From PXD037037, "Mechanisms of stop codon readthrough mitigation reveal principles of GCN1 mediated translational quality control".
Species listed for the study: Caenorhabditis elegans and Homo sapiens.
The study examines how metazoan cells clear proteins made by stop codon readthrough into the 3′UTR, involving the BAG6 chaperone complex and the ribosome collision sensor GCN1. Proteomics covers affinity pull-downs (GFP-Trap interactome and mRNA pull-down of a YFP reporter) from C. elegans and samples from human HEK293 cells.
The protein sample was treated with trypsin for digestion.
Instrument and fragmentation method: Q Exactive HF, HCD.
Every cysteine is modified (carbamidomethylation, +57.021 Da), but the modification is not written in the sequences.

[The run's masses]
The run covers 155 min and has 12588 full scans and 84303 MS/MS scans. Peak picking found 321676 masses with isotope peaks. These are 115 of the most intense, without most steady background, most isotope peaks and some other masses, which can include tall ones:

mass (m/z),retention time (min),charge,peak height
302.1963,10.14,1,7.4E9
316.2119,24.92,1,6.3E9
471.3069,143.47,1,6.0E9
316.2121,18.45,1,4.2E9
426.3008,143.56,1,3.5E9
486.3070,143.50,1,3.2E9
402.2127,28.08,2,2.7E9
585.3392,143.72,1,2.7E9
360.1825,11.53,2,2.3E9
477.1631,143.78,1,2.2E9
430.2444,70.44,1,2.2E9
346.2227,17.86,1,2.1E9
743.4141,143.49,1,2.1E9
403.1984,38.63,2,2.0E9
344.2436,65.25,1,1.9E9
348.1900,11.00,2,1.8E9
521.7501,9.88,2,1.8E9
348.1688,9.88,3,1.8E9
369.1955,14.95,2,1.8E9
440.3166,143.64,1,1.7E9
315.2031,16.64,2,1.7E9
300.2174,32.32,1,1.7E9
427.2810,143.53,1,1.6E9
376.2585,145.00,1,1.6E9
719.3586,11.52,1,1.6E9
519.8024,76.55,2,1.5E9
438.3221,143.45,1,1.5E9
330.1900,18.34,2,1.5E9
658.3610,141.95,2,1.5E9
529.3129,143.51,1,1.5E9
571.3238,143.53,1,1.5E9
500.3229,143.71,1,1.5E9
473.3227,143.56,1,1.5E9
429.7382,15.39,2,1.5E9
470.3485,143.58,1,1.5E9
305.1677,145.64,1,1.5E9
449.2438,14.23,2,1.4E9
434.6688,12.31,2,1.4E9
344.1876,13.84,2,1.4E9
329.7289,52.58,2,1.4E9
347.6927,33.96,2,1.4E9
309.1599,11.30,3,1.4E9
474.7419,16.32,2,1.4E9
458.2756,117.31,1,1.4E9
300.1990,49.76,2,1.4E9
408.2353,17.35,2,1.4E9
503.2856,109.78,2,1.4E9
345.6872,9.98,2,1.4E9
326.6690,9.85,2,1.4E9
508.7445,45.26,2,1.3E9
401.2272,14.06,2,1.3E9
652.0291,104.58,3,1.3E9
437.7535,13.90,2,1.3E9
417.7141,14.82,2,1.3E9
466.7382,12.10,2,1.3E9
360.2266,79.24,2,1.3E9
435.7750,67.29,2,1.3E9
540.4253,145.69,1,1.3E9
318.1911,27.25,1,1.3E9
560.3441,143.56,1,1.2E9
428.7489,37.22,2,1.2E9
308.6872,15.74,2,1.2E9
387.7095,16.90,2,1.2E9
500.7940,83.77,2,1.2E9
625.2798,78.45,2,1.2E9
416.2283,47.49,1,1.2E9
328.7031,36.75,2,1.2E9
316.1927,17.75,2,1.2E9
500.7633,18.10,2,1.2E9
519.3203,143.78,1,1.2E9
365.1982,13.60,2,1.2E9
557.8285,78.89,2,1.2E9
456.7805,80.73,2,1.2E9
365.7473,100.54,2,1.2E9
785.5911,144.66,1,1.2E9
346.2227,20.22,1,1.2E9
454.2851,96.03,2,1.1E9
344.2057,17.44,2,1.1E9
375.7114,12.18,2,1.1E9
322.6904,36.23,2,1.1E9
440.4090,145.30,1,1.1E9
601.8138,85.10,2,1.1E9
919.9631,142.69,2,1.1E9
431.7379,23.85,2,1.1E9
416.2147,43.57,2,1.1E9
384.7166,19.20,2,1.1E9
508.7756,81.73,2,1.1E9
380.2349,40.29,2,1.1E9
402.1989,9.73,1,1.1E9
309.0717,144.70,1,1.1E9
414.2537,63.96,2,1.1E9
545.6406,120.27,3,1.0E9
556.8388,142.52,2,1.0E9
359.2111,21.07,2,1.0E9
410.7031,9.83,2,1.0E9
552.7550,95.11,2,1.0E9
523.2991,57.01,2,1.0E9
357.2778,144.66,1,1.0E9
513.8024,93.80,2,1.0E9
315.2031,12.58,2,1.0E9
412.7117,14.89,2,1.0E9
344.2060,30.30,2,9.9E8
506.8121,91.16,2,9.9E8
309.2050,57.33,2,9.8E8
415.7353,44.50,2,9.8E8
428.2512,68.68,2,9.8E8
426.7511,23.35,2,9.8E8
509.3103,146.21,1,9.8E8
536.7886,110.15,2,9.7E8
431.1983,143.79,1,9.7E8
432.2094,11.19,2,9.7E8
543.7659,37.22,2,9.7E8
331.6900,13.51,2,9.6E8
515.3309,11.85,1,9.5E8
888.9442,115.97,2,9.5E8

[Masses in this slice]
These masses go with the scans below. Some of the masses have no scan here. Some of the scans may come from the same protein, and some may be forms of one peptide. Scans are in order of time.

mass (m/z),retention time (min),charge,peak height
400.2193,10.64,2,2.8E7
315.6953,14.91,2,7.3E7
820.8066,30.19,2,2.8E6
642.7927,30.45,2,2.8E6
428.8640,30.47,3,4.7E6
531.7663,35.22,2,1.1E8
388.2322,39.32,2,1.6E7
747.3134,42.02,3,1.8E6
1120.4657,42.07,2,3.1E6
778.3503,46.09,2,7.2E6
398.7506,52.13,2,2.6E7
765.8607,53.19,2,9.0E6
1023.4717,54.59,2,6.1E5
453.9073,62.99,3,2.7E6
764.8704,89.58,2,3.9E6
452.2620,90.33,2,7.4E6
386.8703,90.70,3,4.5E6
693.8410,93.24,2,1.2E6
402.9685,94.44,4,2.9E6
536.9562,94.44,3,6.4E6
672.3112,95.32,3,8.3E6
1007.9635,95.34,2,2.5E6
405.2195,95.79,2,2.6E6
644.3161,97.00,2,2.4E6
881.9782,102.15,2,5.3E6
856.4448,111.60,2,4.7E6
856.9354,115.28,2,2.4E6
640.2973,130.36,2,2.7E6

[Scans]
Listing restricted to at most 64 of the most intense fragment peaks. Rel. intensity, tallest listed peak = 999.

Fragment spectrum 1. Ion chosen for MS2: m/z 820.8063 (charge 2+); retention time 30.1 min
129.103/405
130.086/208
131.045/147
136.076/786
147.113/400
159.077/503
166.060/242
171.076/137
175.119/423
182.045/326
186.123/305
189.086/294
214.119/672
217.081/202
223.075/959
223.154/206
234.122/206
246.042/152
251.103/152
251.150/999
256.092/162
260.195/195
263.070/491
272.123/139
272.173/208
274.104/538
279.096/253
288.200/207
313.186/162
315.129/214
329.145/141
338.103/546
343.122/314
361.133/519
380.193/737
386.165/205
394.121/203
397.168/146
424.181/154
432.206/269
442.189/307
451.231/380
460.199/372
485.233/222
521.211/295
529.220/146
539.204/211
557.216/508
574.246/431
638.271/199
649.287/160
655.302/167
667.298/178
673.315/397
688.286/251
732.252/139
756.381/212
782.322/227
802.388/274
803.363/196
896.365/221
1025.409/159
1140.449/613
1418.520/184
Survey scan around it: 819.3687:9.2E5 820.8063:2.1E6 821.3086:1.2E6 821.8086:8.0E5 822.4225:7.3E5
Ion assignments: y2 +M[Oxidation]G 223.075 | y3 +D 338.103 | b2 +IH 251.150 | b3 +E 380.193 | b4 +A 451.231 | b6 +SE 667.298 | b7 +D 782.322 | b8 +N 896.365 | b9 +E 1025.409 | b10 +D 1140.449 | b12 +YD 1418.520 | y2-CH4SO 159.077 | y3-CH4SO 274.104 | b6-H2O 649.287 | a2 223.154 | imm(Y) 136.076
Ranking:
#1 IHEASEDNEDYDM[Oxidation]G, probability 0.99

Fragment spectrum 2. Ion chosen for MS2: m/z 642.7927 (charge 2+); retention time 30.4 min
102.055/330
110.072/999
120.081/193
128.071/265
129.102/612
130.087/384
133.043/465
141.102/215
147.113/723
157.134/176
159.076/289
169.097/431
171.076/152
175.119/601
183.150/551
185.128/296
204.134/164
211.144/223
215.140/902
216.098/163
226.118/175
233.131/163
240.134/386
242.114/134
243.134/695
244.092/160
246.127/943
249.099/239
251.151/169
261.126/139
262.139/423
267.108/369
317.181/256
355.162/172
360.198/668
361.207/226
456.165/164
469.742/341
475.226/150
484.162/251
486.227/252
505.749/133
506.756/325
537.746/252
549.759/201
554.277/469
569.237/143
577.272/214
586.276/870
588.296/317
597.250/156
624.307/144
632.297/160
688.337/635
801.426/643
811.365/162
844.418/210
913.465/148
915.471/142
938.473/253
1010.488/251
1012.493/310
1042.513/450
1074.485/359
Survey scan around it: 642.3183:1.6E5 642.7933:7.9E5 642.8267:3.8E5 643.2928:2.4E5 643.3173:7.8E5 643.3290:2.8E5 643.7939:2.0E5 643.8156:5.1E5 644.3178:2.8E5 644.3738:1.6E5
Ion assignments: y1 +R 175.119 | y3 +QG 360.198 | y4 +D 475.226 | y6 +NV 688.337 | y7 +L 801.426 | y8 +H 938.473 | y8++ 469.742 | y9++ +C 549.759 | b4 484.162 | b5 +L 597.250 | a2 159.076 | a4 456.165 | imm(H) 110.072 | imm(C(cam)) 133.043
Ranking:
#1 DACHLNVDQGR, probability 0.99

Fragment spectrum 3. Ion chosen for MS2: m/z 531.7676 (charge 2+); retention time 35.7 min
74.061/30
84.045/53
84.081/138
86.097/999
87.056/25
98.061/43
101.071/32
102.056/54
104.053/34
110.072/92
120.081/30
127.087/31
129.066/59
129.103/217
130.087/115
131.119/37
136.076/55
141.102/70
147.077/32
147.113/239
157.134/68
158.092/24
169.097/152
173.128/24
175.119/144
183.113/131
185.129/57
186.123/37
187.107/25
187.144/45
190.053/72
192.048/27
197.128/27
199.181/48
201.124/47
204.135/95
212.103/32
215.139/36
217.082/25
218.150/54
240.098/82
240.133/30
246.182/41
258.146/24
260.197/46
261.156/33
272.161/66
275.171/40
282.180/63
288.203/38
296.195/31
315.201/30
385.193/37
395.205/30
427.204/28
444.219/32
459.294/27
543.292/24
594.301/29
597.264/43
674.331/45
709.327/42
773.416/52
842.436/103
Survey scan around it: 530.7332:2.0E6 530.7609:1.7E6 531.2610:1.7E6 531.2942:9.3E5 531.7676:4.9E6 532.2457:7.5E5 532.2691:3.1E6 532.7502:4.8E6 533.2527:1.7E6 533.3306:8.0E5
Ion assignments: y1 +K 147.113 | y2 +A 218.150 | y4 +QL 459.294 | y1-H2O 129.103 | y1-NH3 130.087 | y2-NH3 201.124 | a1 101.071 | imm(E-H2O) 84.045 | imm(K-NH3) 84.081 | imm(L/I) 86.097 | imm(E) 102.056 | imm(M) 104.053
Ranking:
#1 QAM[Oxidation]QEQLAK, probability 0.70

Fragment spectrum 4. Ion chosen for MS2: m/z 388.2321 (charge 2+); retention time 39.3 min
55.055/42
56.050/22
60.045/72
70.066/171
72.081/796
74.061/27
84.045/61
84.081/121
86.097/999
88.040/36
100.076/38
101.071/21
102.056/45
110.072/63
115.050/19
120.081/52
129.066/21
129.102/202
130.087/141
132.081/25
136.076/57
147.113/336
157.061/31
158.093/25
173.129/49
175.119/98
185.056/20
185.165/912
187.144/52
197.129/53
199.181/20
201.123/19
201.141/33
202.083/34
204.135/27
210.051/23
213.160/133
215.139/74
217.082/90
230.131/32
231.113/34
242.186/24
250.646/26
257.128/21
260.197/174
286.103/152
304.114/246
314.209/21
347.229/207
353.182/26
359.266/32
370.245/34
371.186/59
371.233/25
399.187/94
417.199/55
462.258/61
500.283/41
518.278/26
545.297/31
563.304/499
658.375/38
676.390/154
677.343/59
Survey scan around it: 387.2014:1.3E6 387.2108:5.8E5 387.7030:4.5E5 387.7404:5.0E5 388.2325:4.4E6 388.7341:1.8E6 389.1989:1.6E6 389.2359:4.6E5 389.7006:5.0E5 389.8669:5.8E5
Ion assignments: y1 +K 147.113 | y2 +I 260.197 | y3 +S 347.229 | y4 +D 462.258 | y5 +T 563.304 | y6 +I 676.390 | b2 +VI 213.160 | b3 +T 314.209 | y1-H2O 129.102 | y1-NH3 130.087 | y2-H2O 242.186 | y5-H2O 545.297 | y6-H2O 658.375 | a2 185.165 | internal SI-CO 173.129 | internal IT-CO 187.144 | internal IT-H2O 197.129 | internal SI 201.123 | internal IT 215.139 | internal TD 217.082 | internal TDS-H2O 286.103 | internal TDS 304.114 | internal ITDS 417.199 | imm(S) 60.045 | imm(V) 72.081 | imm(T) 74.061 | imm(K-NH3) 84.081 | imm(L/I) 86.097 | imm(D) 88.040
Ranking:
#1 VITDSIK, probability 0.99

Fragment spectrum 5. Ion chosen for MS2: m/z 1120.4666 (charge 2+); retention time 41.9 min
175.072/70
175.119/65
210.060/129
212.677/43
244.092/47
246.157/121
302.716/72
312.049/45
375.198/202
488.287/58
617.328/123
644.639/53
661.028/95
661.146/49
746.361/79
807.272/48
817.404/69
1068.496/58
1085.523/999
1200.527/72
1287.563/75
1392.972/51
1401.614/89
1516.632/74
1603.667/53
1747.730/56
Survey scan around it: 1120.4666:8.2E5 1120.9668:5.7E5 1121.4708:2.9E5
Ion assignments: y1 +R 175.119 | y2 +A 246.157 | y3 +E 375.198 | y4 +I 488.287 | y5 +E 617.328 | y6 +E 746.361 | y7 +A 817.404 | y10 +PGN 1085.523 | y11 +D 1200.527 | y12 +S 1287.563 | y13 +N 1401.614 | y14 +D 1516.632 | y15 +S 1603.667 | y17 +GS 1747.730 | b2 +SS 175.072 | y10-NH3 1068.496 | b3-H2O 244.092
Ranking:
#1 SSSSSGGSSDNSDPGNAEEIEAR, probability 0.99

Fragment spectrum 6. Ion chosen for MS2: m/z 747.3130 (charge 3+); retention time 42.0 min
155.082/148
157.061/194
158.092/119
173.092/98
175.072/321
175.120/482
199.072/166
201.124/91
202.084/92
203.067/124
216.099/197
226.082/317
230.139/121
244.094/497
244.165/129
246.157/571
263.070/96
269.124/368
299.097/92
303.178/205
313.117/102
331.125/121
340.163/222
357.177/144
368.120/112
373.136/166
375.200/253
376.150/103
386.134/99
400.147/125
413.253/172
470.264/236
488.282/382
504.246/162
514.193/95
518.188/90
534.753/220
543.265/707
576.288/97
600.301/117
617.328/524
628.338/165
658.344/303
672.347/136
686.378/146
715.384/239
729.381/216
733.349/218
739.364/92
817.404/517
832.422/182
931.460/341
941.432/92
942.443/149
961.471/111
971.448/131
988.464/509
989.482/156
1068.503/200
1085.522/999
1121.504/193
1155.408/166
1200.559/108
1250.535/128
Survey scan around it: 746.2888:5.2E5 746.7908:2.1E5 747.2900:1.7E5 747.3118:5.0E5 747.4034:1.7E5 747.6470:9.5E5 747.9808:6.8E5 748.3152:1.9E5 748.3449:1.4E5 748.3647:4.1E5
Same neutral mass as scan 5, at another charge and at about the same time. The peaks in common include that scan's b2, y1, y2, y3, y4, y5, y7 and y10.
Ion assignments: y1 +R 175.120 | y2 +A 246.157 | y3 +E 375.200 | y4 +I 488.282 | y5 +E 617.328 | y7 +AE 817.404 | y8 +N 931.460 | y9 +G 988.464 | y10 +P 1085.522 | y10++ 543.265 | y11 +D 1200.559 | b2 +SS 175.072 | b13 1155.408 | y1-NH3 158.092 | y5-NH3 600.301 | y9-NH3 971.448 | y10-NH3 1068.503 | y10-NH3++ 534.753 | b2-H2O 157.061 | b3-H2O 244.094 | b4-H2O 331.125 | internal PG 155.082 | internal NS 202.084 | internal SD 203.067 | internal PGN 269.124 | internal PGNA 340.163
Ranking:
#1 SSSSSGGSSDNSDPGNAEEIEAR, probability 0.99

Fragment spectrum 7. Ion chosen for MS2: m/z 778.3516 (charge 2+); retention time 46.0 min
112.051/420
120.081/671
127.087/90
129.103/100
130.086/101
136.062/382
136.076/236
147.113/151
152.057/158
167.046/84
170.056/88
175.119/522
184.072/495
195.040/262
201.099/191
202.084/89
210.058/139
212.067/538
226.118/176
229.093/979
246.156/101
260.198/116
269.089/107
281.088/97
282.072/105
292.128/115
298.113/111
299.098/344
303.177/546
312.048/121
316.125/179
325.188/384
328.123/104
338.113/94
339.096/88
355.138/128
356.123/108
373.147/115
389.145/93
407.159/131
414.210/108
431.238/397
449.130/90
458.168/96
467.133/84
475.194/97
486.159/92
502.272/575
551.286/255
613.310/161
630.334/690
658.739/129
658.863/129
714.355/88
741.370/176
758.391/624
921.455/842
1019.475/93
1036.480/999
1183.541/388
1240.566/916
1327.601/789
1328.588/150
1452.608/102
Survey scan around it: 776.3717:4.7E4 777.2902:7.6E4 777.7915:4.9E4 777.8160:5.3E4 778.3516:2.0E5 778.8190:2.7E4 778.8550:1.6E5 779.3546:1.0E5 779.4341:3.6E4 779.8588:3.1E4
Ion assignments: y1 +R 175.119 | y2 +A 246.156 | y3 +G 303.177 | y4 +Q 431.238 | y5 +A 502.272 | y6 +Q 630.334 | y7 +Q 758.391 | y8 +Y 921.455 | y9 +D 1036.480 | y10 +F 1183.541 | y11 +G 1240.566 | y12 +S 1327.601 | b2 +NN 229.093 | b3 +S 316.125 | b4 +G 373.147 | y4-NH3 414.210 | y6-NH3 613.310 | y7-NH3 741.370 | b2-NH3 212.067 | b3-H2O 298.113 | b3-NH3 299.098 | b4-H2O 355.138 | b4-NH3 356.123 | a2 201.099 | internal NS-H2O 184.072 | internal NS 202.084 | internal YQ 292.128 | internal DYQ 407.159 | imm(F) 120.081 | imm(Y) 136.076
Ranking:
#1 NNSGFDYQQAQGAR, probability 0.99

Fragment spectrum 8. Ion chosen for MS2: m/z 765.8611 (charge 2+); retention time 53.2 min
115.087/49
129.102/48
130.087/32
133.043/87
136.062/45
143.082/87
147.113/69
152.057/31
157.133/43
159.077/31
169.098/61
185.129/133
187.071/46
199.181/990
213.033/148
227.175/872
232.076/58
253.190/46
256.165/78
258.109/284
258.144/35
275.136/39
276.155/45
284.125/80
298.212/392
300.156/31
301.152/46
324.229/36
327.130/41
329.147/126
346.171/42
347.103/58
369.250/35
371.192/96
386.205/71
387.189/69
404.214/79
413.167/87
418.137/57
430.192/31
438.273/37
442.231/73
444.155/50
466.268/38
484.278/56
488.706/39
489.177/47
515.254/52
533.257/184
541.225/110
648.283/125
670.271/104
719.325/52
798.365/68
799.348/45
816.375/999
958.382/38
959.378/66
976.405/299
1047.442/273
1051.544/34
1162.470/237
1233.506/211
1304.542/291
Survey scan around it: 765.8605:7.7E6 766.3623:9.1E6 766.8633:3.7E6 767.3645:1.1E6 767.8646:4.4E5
Ion assignments: y1 +K 147.113 | y2 +E 276.155 | y3 +Q 404.214 | y4 +E 533.257 | y5 +D 648.283 | y6 +A 719.325 | y7 +P 816.375 | y8 +C 976.405 | y8++ 488.706 | y9 +A 1047.442 | y10 +D 1162.470 | y11 +A 1233.506 | y12 +A 1304.542 | b2 +LL 227.175 | b3 +A 298.212 | b4 +A 369.250 | b5 +D 484.278 | y1-H2O 129.102 | y1-NH3 130.087 | y2-H2O 258.144 | y3-H2O 386.205 | y3-NH3 387.189 | y7-H2O 798.365 | y7-NH3 799.348 | y8-NH3 959.378 | b5-H2O 466.268 | a2 199.181 | internal AA-CO 115.087 | internal AA 143.082 | internal LA-CO 157.133 | internal AD-CO 159.077 | internal PA 169.098 | internal LA 185.129 | internal AD 187.071 | internal AC 232.076 | internal LAA 256.165 | internal EQ 258.109 | internal PAD 284.125 | internal AADA 329.147 | internal DAC 347.103 | internal LAAD 371.192 | internal PADE 413.167 | internal ADAC 418.137 | internal DACP 444.155 | internal PADEQ 541.225 | internal PADEQE 670.271 | imm(C(cam)) 133.043
Ranking:
#1 LLAADACPADEQEK, probability 0.99

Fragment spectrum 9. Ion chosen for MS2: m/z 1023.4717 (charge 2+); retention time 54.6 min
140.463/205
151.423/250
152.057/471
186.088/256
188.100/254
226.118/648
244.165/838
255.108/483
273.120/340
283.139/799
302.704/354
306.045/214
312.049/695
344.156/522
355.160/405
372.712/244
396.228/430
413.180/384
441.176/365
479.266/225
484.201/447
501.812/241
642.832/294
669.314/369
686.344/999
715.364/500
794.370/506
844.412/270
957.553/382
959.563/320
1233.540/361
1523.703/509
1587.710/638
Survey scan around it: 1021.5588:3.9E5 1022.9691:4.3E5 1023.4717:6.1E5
Ion assignments: y2 +PK 244.165 | y6 715.364 | y7 +E 844.412 | y13 1587.710 | y13++ 794.370 | b3 +GTN 273.120 | b4 +A 344.156 | b3-H2O 255.108 | b5-NH3 441.176 | internal ANP 283.139 | internal PQE 355.160 | internal PQEE 484.201
Ranking:
#1 GTNANPQEELM[Oxidation]ETNQQPK picked at isotope +1, probability 0.85

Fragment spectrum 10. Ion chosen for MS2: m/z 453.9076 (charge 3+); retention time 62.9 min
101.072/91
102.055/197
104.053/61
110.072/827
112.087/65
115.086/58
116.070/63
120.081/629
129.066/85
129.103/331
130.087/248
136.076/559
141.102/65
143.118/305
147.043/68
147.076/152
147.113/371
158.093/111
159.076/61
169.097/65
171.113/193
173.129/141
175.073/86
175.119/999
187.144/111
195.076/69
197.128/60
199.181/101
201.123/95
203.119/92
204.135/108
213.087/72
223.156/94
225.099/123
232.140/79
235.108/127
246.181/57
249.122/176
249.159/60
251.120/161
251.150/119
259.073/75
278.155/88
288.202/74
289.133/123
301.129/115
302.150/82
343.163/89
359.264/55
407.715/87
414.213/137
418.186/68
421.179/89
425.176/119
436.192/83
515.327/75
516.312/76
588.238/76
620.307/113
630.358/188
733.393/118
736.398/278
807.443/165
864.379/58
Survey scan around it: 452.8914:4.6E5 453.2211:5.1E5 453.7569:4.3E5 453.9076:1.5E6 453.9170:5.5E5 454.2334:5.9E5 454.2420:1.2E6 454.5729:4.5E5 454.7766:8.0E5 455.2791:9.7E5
Ion assignments: y1 +K 147.113 | y2 +V 246.181 | y3 +I 359.264 | b2 +HS 225.099 | b4 +AE 425.176 | b5 +Y 588.238 | b7 +LY 864.379 | y1-H2O 129.103 | y1-NH3 130.087 | internal LYH 414.213 | imm(E) 102.055 | imm(H) 110.072 | imm(Y) 136.076
Ranking:
#1 HSAEYLYHIVK, probability 0.99

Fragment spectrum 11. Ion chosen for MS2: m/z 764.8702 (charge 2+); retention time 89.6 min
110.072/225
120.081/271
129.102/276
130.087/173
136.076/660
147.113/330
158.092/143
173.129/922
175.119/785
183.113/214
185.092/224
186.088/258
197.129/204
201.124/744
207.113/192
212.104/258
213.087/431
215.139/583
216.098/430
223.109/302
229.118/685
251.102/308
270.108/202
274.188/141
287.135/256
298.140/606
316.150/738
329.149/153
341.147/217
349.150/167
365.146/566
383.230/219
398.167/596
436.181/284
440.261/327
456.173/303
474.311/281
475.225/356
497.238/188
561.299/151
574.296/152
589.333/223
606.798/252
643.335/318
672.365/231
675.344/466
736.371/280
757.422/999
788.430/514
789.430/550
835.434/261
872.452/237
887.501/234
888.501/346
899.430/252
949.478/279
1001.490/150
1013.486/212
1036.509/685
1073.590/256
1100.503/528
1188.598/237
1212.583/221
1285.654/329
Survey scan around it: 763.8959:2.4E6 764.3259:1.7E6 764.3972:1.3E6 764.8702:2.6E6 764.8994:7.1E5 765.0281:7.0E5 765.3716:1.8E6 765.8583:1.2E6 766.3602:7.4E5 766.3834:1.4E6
Ion assignments: y1 +R 175.119 | y2 +V 274.188 | y4 +TV 474.311 | y5 +D 589.333 | y6 +M[Oxidation] 736.371 | y7 +Y 899.430 | y8 +N 1013.486 | y9 +S 1100.503 | b2 +LD 229.118 | b3 +S 316.150 | y1-NH3 158.092 | y6-CH4SO 672.365 | y7-CH4SO 835.434 | y8-CH4SO 949.478 | y9-CH4SO 1036.509 | b3-H2O 298.140 | a2 201.124 | internal SNY 365.146 | imm(Y) 136.076
Ranking:
#1 LDSLSNYM[Oxidation]DTVVR, probability 0.99

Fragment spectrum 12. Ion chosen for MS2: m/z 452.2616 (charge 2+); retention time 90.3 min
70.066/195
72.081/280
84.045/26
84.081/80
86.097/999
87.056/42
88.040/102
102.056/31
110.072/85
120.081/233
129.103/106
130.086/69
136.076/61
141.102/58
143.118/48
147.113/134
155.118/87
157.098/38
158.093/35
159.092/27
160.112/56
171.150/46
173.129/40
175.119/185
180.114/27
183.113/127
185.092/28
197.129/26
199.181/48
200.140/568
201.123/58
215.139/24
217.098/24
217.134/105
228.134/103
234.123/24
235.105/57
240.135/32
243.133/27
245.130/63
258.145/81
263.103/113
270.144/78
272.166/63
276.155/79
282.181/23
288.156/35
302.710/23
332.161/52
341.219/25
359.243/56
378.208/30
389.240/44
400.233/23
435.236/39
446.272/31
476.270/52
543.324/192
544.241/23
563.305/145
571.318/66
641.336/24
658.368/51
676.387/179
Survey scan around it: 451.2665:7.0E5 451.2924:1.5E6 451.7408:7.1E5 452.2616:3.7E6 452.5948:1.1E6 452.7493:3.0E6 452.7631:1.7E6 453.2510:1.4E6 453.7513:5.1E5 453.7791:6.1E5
Ion assignments: y1 +K 147.113 | y2 +E 276.155 | y3 +L 389.240 | y4 +S 476.270 | y5 +S 563.305 | y6 +L 676.387 | b2 +NL 228.134 | b3 +L 341.219 | y1-H2O 129.103 | y1-NH3 130.086 | y2-H2O 258.145 | a1 87.056 | a2 200.140 | internal LS-CO 173.129 | internal LS-H2O 183.113 | internal LS 201.123 | internal LE-CO 215.139 | internal LE 243.133 | internal LSS-H2O 270.144 | internal LSS 288.156 | imm(E-H2O) 84.045 | imm(K-NH3) 84.081 | imm(L/I) 86.097 | imm(E) 102.056
Ranking:
#1 NLLSSLEK, probability 0.99

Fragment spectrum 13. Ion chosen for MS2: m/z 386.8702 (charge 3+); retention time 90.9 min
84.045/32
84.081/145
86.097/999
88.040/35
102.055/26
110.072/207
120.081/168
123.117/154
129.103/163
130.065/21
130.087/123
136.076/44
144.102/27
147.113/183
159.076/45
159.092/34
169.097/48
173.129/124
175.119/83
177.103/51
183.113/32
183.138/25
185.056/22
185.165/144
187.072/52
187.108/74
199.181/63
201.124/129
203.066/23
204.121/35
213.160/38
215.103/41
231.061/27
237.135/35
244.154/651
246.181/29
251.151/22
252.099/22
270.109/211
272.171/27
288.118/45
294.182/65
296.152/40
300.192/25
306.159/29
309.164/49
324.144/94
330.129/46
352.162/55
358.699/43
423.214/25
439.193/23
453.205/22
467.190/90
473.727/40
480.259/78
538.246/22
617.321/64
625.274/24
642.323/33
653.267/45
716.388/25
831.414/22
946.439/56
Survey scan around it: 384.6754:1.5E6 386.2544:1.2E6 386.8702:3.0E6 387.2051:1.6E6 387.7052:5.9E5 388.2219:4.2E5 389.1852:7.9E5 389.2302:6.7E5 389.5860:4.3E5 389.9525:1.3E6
Ion assignments: y1 +K 147.113 | y2 +F 294.182 | y3 +W 480.259 | y4 +H 617.321 | y4++ 309.164 | y5 +V 716.388 | y5++ 358.699 | y6 +D 831.414 | y7 +D 946.439 | y7++ 473.727 | b2 +IV 213.160 | y1-H2O 129.103 | y1-NH3 130.087 | a2 185.165 | a3 300.192 | internal VD-CO 187.108 | internal DD-CO 203.066 | internal VD 215.103 | internal DD 231.061 | internal VH 237.135 | internal HW-CO 296.152 | internal HW 324.144 | internal VDD 330.129 | internal DVH 352.162 | internal VHW 423.214 | internal DDVH 467.190 | imm(K-NH3) 84.081 | imm(L/I) 86.097 | imm(D) 88.040 | imm(H) 110.072 | imm(F) 120.081 | imm(W) 159.092
Ranking:
#1 IVDDVHWFK, probability 0.99

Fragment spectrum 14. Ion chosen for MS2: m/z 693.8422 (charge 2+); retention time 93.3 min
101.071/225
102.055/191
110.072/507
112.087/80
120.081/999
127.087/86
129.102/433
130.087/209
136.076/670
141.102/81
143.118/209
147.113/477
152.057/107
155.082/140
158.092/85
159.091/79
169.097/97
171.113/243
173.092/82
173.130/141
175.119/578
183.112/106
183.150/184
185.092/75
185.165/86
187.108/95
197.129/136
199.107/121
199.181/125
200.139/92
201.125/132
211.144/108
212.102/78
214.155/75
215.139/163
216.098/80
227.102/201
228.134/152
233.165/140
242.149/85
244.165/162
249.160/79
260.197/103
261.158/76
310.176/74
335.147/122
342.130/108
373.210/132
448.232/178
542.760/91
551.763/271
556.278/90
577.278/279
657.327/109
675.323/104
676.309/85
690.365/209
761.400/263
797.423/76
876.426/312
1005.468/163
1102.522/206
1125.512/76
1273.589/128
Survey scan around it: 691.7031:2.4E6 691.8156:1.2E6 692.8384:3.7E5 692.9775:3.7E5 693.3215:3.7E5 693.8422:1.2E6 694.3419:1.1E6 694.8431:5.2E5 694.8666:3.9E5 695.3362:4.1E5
Ion assignments: y1 +R 175.119 | y2 +C 335.147 | y3 +I 448.232 | y4 +E 577.278 | y5 +L 690.365 | y6 +A 761.400 | y7 +D 876.426 | y8 +E 1005.468 | y9 +P 1102.522 | y9++ 551.763 | y12 +GGG 1273.589 | b2 +LG 171.113 | b3 +G 228.134 | y1-NH3 158.092 | y9-H2O++ 542.760 | a2 143.118 | a3 200.139 | internal GGP 212.102 | internal PED 342.130 | imm(E) 102.055 | imm(R-NH3) 112.087
Ranking:
#1 LGGGPEDALEICR, probability 0.99

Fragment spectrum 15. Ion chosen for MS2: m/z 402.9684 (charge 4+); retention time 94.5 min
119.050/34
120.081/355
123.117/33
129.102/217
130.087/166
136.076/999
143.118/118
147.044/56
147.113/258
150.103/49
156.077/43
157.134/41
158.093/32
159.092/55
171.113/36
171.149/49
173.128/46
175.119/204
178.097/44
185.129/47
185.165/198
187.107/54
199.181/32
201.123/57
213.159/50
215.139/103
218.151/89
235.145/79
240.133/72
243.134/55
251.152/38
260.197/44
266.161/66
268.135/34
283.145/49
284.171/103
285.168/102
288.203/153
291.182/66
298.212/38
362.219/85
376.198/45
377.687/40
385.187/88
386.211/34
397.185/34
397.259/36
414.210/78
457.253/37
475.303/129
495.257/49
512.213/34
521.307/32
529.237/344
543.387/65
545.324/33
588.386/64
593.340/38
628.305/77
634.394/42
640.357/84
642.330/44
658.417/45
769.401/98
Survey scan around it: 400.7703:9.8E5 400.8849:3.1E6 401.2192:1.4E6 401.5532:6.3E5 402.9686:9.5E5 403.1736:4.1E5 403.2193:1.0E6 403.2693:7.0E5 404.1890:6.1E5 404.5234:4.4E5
Ion assignments: y1 +K 147.113 | y2 +H 284.171 | y3 +L 397.259 | y5 +GW 640.357 | y6 +E 769.401 | b2 +RQ 285.168 | b3 +E 414.210 | b4 +D 529.237 | b5 +V 628.305 | y1-H2O 129.102 | y1-NH3 130.087 | y2-H2O 266.161 | y6-H2O++ 376.198 | b3-NH3 397.185 | b4-NH3 512.213 | a3 386.211 | imm(W) 159.092
Ranking:
#1 RQEDVVIEGWLHK, probability 0.99

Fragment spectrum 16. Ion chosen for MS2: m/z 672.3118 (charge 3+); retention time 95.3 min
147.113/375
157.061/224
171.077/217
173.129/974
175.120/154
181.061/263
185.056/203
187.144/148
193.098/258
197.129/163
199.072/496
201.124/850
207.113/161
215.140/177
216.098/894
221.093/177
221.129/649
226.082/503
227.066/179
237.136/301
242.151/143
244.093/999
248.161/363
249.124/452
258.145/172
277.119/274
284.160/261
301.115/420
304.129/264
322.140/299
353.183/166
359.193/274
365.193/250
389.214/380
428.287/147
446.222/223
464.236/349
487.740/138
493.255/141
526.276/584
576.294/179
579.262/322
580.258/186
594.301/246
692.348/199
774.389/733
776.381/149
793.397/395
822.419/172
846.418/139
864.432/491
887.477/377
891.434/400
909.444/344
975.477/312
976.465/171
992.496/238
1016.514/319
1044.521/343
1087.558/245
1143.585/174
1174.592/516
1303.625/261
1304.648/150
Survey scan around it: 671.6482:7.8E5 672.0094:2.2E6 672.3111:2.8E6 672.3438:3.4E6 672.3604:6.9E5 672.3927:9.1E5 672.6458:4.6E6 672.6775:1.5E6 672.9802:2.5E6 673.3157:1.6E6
Ion assignments: y1 +K 147.113 | y3 +NQ 389.214 | y4 +H 526.276 | y6 +TF 774.389 | y7 +I 887.477 | y8 +E 1016.514 | y9 +A 1087.558 | y10 +S 1174.592 | y11 +E 1303.625 | y13++ +TF 776.381 | b2 +NE 244.093 | b3 +G 301.115 | y2-NH3 258.145 | b2-H2O 226.082 | b2-NH3 227.066 | a2 216.098 | internal GYT-H2O 304.129 | internal GYT 322.140
Ranking:
#1 NEGYTFESAEITFHNQK, probability 0.99
Likely also present: VHQQTIDSIQATLDSETK [z=3] - b2 237.136 | y2 248.161 | b3 365.193 | y4 464.236 | b4 493.255 | y5 579.262 | b5 594.301 | y6 692.348 | y7 793.397 | y8 864.432 | b8 909.444 | y9 992.496

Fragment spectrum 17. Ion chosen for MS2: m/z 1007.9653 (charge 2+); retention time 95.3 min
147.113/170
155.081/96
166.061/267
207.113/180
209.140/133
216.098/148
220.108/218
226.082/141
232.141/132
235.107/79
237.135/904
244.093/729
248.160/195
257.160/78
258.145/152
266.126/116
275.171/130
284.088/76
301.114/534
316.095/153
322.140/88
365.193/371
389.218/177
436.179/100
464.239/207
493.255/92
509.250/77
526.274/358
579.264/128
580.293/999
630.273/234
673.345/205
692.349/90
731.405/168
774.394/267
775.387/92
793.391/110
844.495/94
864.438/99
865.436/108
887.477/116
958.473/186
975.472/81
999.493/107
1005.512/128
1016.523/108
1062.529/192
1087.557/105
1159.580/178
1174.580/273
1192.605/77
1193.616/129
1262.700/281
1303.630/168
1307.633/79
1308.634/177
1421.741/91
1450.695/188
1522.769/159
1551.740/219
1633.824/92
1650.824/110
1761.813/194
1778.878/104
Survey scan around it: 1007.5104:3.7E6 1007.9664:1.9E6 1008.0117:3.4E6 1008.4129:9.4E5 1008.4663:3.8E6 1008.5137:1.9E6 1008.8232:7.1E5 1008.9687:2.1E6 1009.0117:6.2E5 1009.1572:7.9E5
The same neutral mass as scan 16, at another charge and at about the same time. Shared peaks include scan 16's y3, y4, y6, y7, y8, y9, y10 and y11.
Ion assignments: y1 +K 147.113 | y2 +Q 275.171 | y3 +N 389.218 | y4 +H 526.274 | y5 +F 673.345 | y6 +T 774.394 | y7 +I 887.477 | y8 +E 1016.523 | y9 +A 1087.557 | y10 +S 1174.580 | y11 +E 1303.630 | y12 +F 1450.695 | y13 +T 1551.740 | b2 +NE 244.093 | b3 +G 301.114 | y2-H2O 257.160 | y2-NH3 258.145 | y4-NH3 509.250 | y8-NH3 999.493 | b2-H2O 226.082 | b3-NH3 284.088 | a2 216.098 | internal GYT 322.140
Ranking:
#1 NEGYTFESAEITFHNQK, probability 0.99
Likely also present: VHQQTIDSIQATLDSETK [z=2] - b2 237.135 | y2 248.160 | b3 365.193 | y4 464.239 | b4 493.255 | y5 579.264 | y6 692.349 | y7 793.391 | y8 864.438 | y11 1192.605 | y12 1307.633

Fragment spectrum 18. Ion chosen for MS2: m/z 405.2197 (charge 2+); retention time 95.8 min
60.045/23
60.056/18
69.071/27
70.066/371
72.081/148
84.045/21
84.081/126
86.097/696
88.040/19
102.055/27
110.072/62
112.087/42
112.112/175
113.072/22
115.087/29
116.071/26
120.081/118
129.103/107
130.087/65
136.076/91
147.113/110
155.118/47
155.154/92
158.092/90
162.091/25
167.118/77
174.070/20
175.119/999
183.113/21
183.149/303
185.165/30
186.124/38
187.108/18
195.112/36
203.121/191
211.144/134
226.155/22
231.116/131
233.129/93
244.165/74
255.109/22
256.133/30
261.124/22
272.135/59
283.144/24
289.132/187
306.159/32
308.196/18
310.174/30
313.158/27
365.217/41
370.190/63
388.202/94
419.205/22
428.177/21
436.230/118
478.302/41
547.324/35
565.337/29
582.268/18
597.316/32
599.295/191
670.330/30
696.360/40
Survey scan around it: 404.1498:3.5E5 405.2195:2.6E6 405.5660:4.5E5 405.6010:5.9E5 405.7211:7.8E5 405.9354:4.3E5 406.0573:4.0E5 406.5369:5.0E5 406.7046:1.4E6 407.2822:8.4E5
Ion assignments: no ion series assigned
Ranking: not identified

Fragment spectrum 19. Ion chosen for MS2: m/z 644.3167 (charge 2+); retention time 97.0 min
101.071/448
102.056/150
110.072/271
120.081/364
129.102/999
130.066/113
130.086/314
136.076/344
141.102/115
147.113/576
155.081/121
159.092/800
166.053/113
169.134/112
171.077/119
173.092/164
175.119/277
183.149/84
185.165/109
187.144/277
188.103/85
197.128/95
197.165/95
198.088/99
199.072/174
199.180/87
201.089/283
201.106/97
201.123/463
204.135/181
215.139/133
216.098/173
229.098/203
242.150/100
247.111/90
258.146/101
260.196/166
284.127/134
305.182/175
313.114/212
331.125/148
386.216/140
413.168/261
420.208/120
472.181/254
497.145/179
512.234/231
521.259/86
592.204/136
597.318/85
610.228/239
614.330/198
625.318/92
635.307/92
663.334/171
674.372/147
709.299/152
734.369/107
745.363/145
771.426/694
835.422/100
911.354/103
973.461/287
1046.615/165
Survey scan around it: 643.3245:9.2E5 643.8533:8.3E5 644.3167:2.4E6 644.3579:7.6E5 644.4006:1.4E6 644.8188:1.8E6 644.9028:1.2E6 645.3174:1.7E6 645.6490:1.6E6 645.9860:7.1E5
Ion assignments: y1 +K 147.113 | y2 +L 260.196 | y6 674.372 | y7 +P 771.426 | y7++ 386.216 | b2 +QS 216.098 | b3 +D 331.125 | y1-H2O 129.102 | y1-NH3 130.086 | b2-H2O 198.088 | b2-NH3 199.072 | b3-H2O 313.114 | b8-H2O 911.354 | a1 101.071 | a2 188.103 | precursor-H2O++ 635.307 | internal PGE 284.127 | internal PGEE 413.168 | internal PGEEV 512.234 | internal PGEEVL 625.318 | imm(E) 102.056 | imm(W) 159.092
Ranking:
#1 QSDWPGEEVLK, probability 0.99

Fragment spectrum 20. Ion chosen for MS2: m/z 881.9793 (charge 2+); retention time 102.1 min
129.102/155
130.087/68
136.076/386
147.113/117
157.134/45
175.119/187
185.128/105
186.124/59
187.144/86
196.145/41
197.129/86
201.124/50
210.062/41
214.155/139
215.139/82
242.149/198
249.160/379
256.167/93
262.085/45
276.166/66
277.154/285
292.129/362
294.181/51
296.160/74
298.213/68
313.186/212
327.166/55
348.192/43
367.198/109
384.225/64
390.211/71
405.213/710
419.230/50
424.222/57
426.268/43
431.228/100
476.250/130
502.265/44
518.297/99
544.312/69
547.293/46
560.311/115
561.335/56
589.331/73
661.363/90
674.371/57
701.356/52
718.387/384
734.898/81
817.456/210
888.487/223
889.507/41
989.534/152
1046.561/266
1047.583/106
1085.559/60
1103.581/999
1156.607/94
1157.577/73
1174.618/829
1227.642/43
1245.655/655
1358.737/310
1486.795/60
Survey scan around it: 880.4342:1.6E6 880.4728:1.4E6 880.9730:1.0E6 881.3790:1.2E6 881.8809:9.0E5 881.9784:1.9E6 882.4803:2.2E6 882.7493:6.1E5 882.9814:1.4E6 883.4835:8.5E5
Ion assignments: y1 +R 175.119 | y2 +T 276.166 | y3 +N 390.211 | y5 +GL 560.311 | y6 +T 661.363 | y7 +G 718.387 | y8 +V 817.456 | y9 +A 888.487 | y10 +T 989.534 | y11 +G 1046.561 | y12 +G 1103.581 | y13 +A 1174.618 | y14 +A 1245.655 | y15 +L 1358.737 | y16 +Q 1486.795 | b2 +LY 277.154 | b3 +Q 405.213 | b4 +L 518.297 | b5 +A 589.331 | y7-NH3 701.356 | y13-H2O 1156.607 | y13-NH3 1157.577 | y14-H2O 1227.642 | y16-H2O++ 734.898 | b12-NH3 1085.559 | a2 249.160 | internal LA-CO 157.134 | internal LA 185.128 | internal QL-CO 214.155 | internal QL 242.149 | internal LAA 256.167 | internal YQ 292.129 | internal QLA 313.186 | internal QLAA 384.225 | internal YQLA 476.250 | imm(Y) 136.076
Ranking:
#1 LYQLAAGGTAVGTGLNTR, probability 0.99

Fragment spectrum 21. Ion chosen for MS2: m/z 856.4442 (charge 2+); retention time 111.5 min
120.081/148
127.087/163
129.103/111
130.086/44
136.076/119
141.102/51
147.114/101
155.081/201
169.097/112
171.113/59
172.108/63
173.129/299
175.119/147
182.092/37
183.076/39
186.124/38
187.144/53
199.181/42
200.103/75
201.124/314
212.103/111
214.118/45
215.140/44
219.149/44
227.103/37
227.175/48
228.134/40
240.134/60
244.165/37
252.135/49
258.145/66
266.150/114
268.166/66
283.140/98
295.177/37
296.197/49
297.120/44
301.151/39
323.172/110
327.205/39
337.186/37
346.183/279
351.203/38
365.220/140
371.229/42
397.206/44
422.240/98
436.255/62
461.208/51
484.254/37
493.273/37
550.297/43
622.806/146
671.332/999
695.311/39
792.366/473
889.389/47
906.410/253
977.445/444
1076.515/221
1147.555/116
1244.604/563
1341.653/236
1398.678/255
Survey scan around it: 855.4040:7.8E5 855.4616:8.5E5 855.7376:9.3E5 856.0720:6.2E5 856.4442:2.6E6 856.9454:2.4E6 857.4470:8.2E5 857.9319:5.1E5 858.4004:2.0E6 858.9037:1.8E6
Ion assignments: y1 +R 175.119 | y3 +NG 346.183 | y4 +D 461.208 | y6 +YA 695.311 | y7 +P 792.366 | y8 +N 906.410 | y9 +A 977.445 | y10 +V 1076.515 | y11 +A 1147.555 | y12 +P 1244.604 | y12++ 622.806 | y13 +P 1341.653 | y13++ 671.332 | y14 +G 1398.678 | b2 +SL 201.124 | b4 +LG 371.229 | y8-NH3 889.389 | b3-H2O 296.197 | a2 173.129 | internal GP-CO 127.087 | internal PA-CO 141.102 | internal GP 155.081 | internal PA 169.097 | internal LG 171.113 | internal LL-CO 199.181 | internal NP 212.103 | internal LL 227.175 | internal GPP 252.135 | internal PPA 266.150 | internal LGP 268.166 | internal ANP 283.140 | internal GPPA 323.172 | internal LGPP 365.220 | internal PPAVA 436.255 | internal PPAVAN 550.297 | imm(Y) 136.076
Ranking:
#1 SLLGPPAVANPYADNGR, probability 0.99

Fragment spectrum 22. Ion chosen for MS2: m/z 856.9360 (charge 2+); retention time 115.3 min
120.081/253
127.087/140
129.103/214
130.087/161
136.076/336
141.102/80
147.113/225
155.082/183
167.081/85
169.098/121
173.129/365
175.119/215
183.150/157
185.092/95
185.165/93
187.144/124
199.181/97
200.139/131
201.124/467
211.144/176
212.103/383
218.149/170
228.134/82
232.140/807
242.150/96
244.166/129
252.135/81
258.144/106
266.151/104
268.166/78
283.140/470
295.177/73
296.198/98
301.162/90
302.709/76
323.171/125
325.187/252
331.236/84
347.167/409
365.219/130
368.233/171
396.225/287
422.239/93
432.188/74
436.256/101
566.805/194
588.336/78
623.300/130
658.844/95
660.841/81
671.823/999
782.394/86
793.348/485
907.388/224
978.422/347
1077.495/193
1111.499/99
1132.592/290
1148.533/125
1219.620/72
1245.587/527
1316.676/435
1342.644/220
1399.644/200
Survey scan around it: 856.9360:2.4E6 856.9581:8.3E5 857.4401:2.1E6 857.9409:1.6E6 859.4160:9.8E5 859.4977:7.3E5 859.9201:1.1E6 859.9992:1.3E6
Against scan 21, this peptide measures about 0.98 Da heavier. Shared peaks include that scan's b2 and y1. Moved by the same mass: that scan's y3 to 347.167, y7 to 793.348, y8 to 907.388, y9 to 978.422, y10 to 1077.495.
Ion assignments: y1 +R 175.119 | y2 +G 232.140 | y3 +N[Deamidated] 347.167 | y7 793.348 | y8 +N 907.388 | y9 +A 978.422 | y10 +V 1077.495 | y11 +A 1148.533 | y12 +P 1245.587 | y12++ 623.300 | y13 +P 1342.644 | y13++ 671.823 | b2 +SL 201.124 | b3-H2O 296.198 | a2 173.129 | internal GP-CO 127.087 | internal PA-CO 141.102 | internal GP 155.082 | internal PA 169.098 | internal NP 212.103 | internal AVA 242.150 | internal GPP 252.135 | internal PPA 266.151 | internal LGP 268.166 | internal ANP 283.140 | internal GPPA 323.171 | internal LGPP 365.219 | internal PPAVA 436.256 | imm(Y) 136.076
Ranking:
#1 SLLGPPAVANPYADN[Deamidated]GR, probability 0.99

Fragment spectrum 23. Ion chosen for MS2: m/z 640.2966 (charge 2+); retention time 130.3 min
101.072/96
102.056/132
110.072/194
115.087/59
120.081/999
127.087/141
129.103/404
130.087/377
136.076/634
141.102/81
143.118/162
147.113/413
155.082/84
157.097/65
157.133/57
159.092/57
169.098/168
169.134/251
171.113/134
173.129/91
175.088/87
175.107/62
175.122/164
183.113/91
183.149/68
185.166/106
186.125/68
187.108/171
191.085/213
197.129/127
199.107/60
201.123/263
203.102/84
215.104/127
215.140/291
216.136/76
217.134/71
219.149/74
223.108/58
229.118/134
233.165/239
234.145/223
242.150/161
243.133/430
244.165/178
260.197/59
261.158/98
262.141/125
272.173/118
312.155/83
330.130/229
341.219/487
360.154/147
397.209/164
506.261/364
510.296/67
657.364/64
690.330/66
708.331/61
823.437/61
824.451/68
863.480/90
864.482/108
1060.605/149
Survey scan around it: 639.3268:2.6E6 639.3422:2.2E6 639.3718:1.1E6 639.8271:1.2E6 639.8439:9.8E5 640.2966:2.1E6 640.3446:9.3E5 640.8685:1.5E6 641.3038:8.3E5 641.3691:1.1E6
Ion assignments: y1 +K 147.113 | y2 +D 262.141 | y4 +PF 506.261 | y5 +W[Oxidation] 708.331 | b2 +VD 215.104 | b3 +D 330.130 | y1-H2O 129.103 | y1-NH3 130.087 | y5-H2O 690.330 | a2 187.108 | internal PFD 360.154 | imm(E) 102.056 | imm(F) 120.081 | imm(W) 159.092
Ranking:
#1 VDDIEW[Oxidation]PFDK, probability 0.75

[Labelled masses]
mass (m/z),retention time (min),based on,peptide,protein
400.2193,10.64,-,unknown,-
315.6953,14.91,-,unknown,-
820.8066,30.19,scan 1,IHEASEDNEDYDM[Oxidation]G,akt-1
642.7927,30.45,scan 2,DACHLNVDQGR,mig-6
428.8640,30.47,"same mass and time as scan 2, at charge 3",DACHLNVDQGR,mig-6
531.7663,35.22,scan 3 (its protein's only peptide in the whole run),QAM[Oxidation]QEQLAK (uncertain),"UTP14C, if the peptide is right (rests on one peptide)"
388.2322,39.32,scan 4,VITDSIK,Retinoid-inducible serine carboxypeptidase (G5EDP0)
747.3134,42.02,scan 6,SSSSSGGSSDNSDPGNAEEIEAR,scpl-4
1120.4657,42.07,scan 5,SSSSSGGSSDNSDPGNAEEIEAR,scpl-4
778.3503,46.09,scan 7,NNSGFDYQQAQGAR,sqd-1
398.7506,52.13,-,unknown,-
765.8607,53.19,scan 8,LLAADACPADEQEK,mig-6
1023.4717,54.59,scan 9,GTNANPQEELM[Oxidation]ETNQQPK picked at isotope +1,akt-1
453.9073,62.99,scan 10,HSAEYLYHIVK,dpf-2
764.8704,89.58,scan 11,LDSLSNYM[Oxidation]DTVVR,Retinoid-inducible serine carboxypeptidase (G5EDP0)
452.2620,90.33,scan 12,NLLSSLEK,IBR domain-containing protein (Q9GUC8)
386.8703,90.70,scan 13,IVDDVHWFK,nspg-9
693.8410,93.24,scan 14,LGGGPEDALEICR,akt-1
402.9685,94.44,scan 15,RQEDVVIEGWLHK,akt-1
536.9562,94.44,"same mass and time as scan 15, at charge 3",RQEDVVIEGWLHK,akt-1
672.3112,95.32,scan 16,NEGYTFESAEITFHNQK,IBR domain-containing protein (Q9GUC8)
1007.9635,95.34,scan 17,NEGYTFESAEITFHNQK,IBR domain-containing protein (Q9GUC8)
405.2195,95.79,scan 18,unknown,-
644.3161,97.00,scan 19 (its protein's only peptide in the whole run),QSDWPGEEVLK,Glutaredoxin domain-containing protein (Q19822) (rests on one peptide)
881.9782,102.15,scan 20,LYQLAAGGTAVGTGLNTR,fum-1
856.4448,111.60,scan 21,SLLGPPAVANPYADNGR,scpl-4
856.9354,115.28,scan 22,SLLGPPAVANPYADN[Deamidated]GR,scpl-4
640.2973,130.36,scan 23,VDDIEW[Oxidation]PFDK (uncertain),"sqd-1, if the peptide is right"

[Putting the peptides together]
- Scans 1, 9, 14 and 15: 4 peptides of Serine/threonine-protein kinase akt-1 (akt-1, Q17941). These scans cover residues 12-24, 122-139, 434-446 and 528-541 of its 541 residues.
- Scans 2 and 8: 2 peptides of Papilin (mig-6, O76840). These scans cover residues 499-512 and 1373-1383 of its 2167 residues.
- Scans 4 and 11: 2 peptides of Retinoid-inducible serine carboxypeptidase (CELE_Y32F6A.5, G5EDP0). These scans cover residues 170-176 and 299-311 of its 445 residues.
- Scans 5, 6, 21 and 22: 2 peptides of Mitochondrial import inner membrane translocase subunit TIM50 (scpl-4, Q22647). These scans cover residues 29-45 and 136-158 of its 452 residues.
- Scans 12, 16 and 17: 2 peptides of IBR domain-containing protein (CELE_F14F9.4, Q9GUC8). These scans cover residues 342-358 and 877-884 of its 918 residues.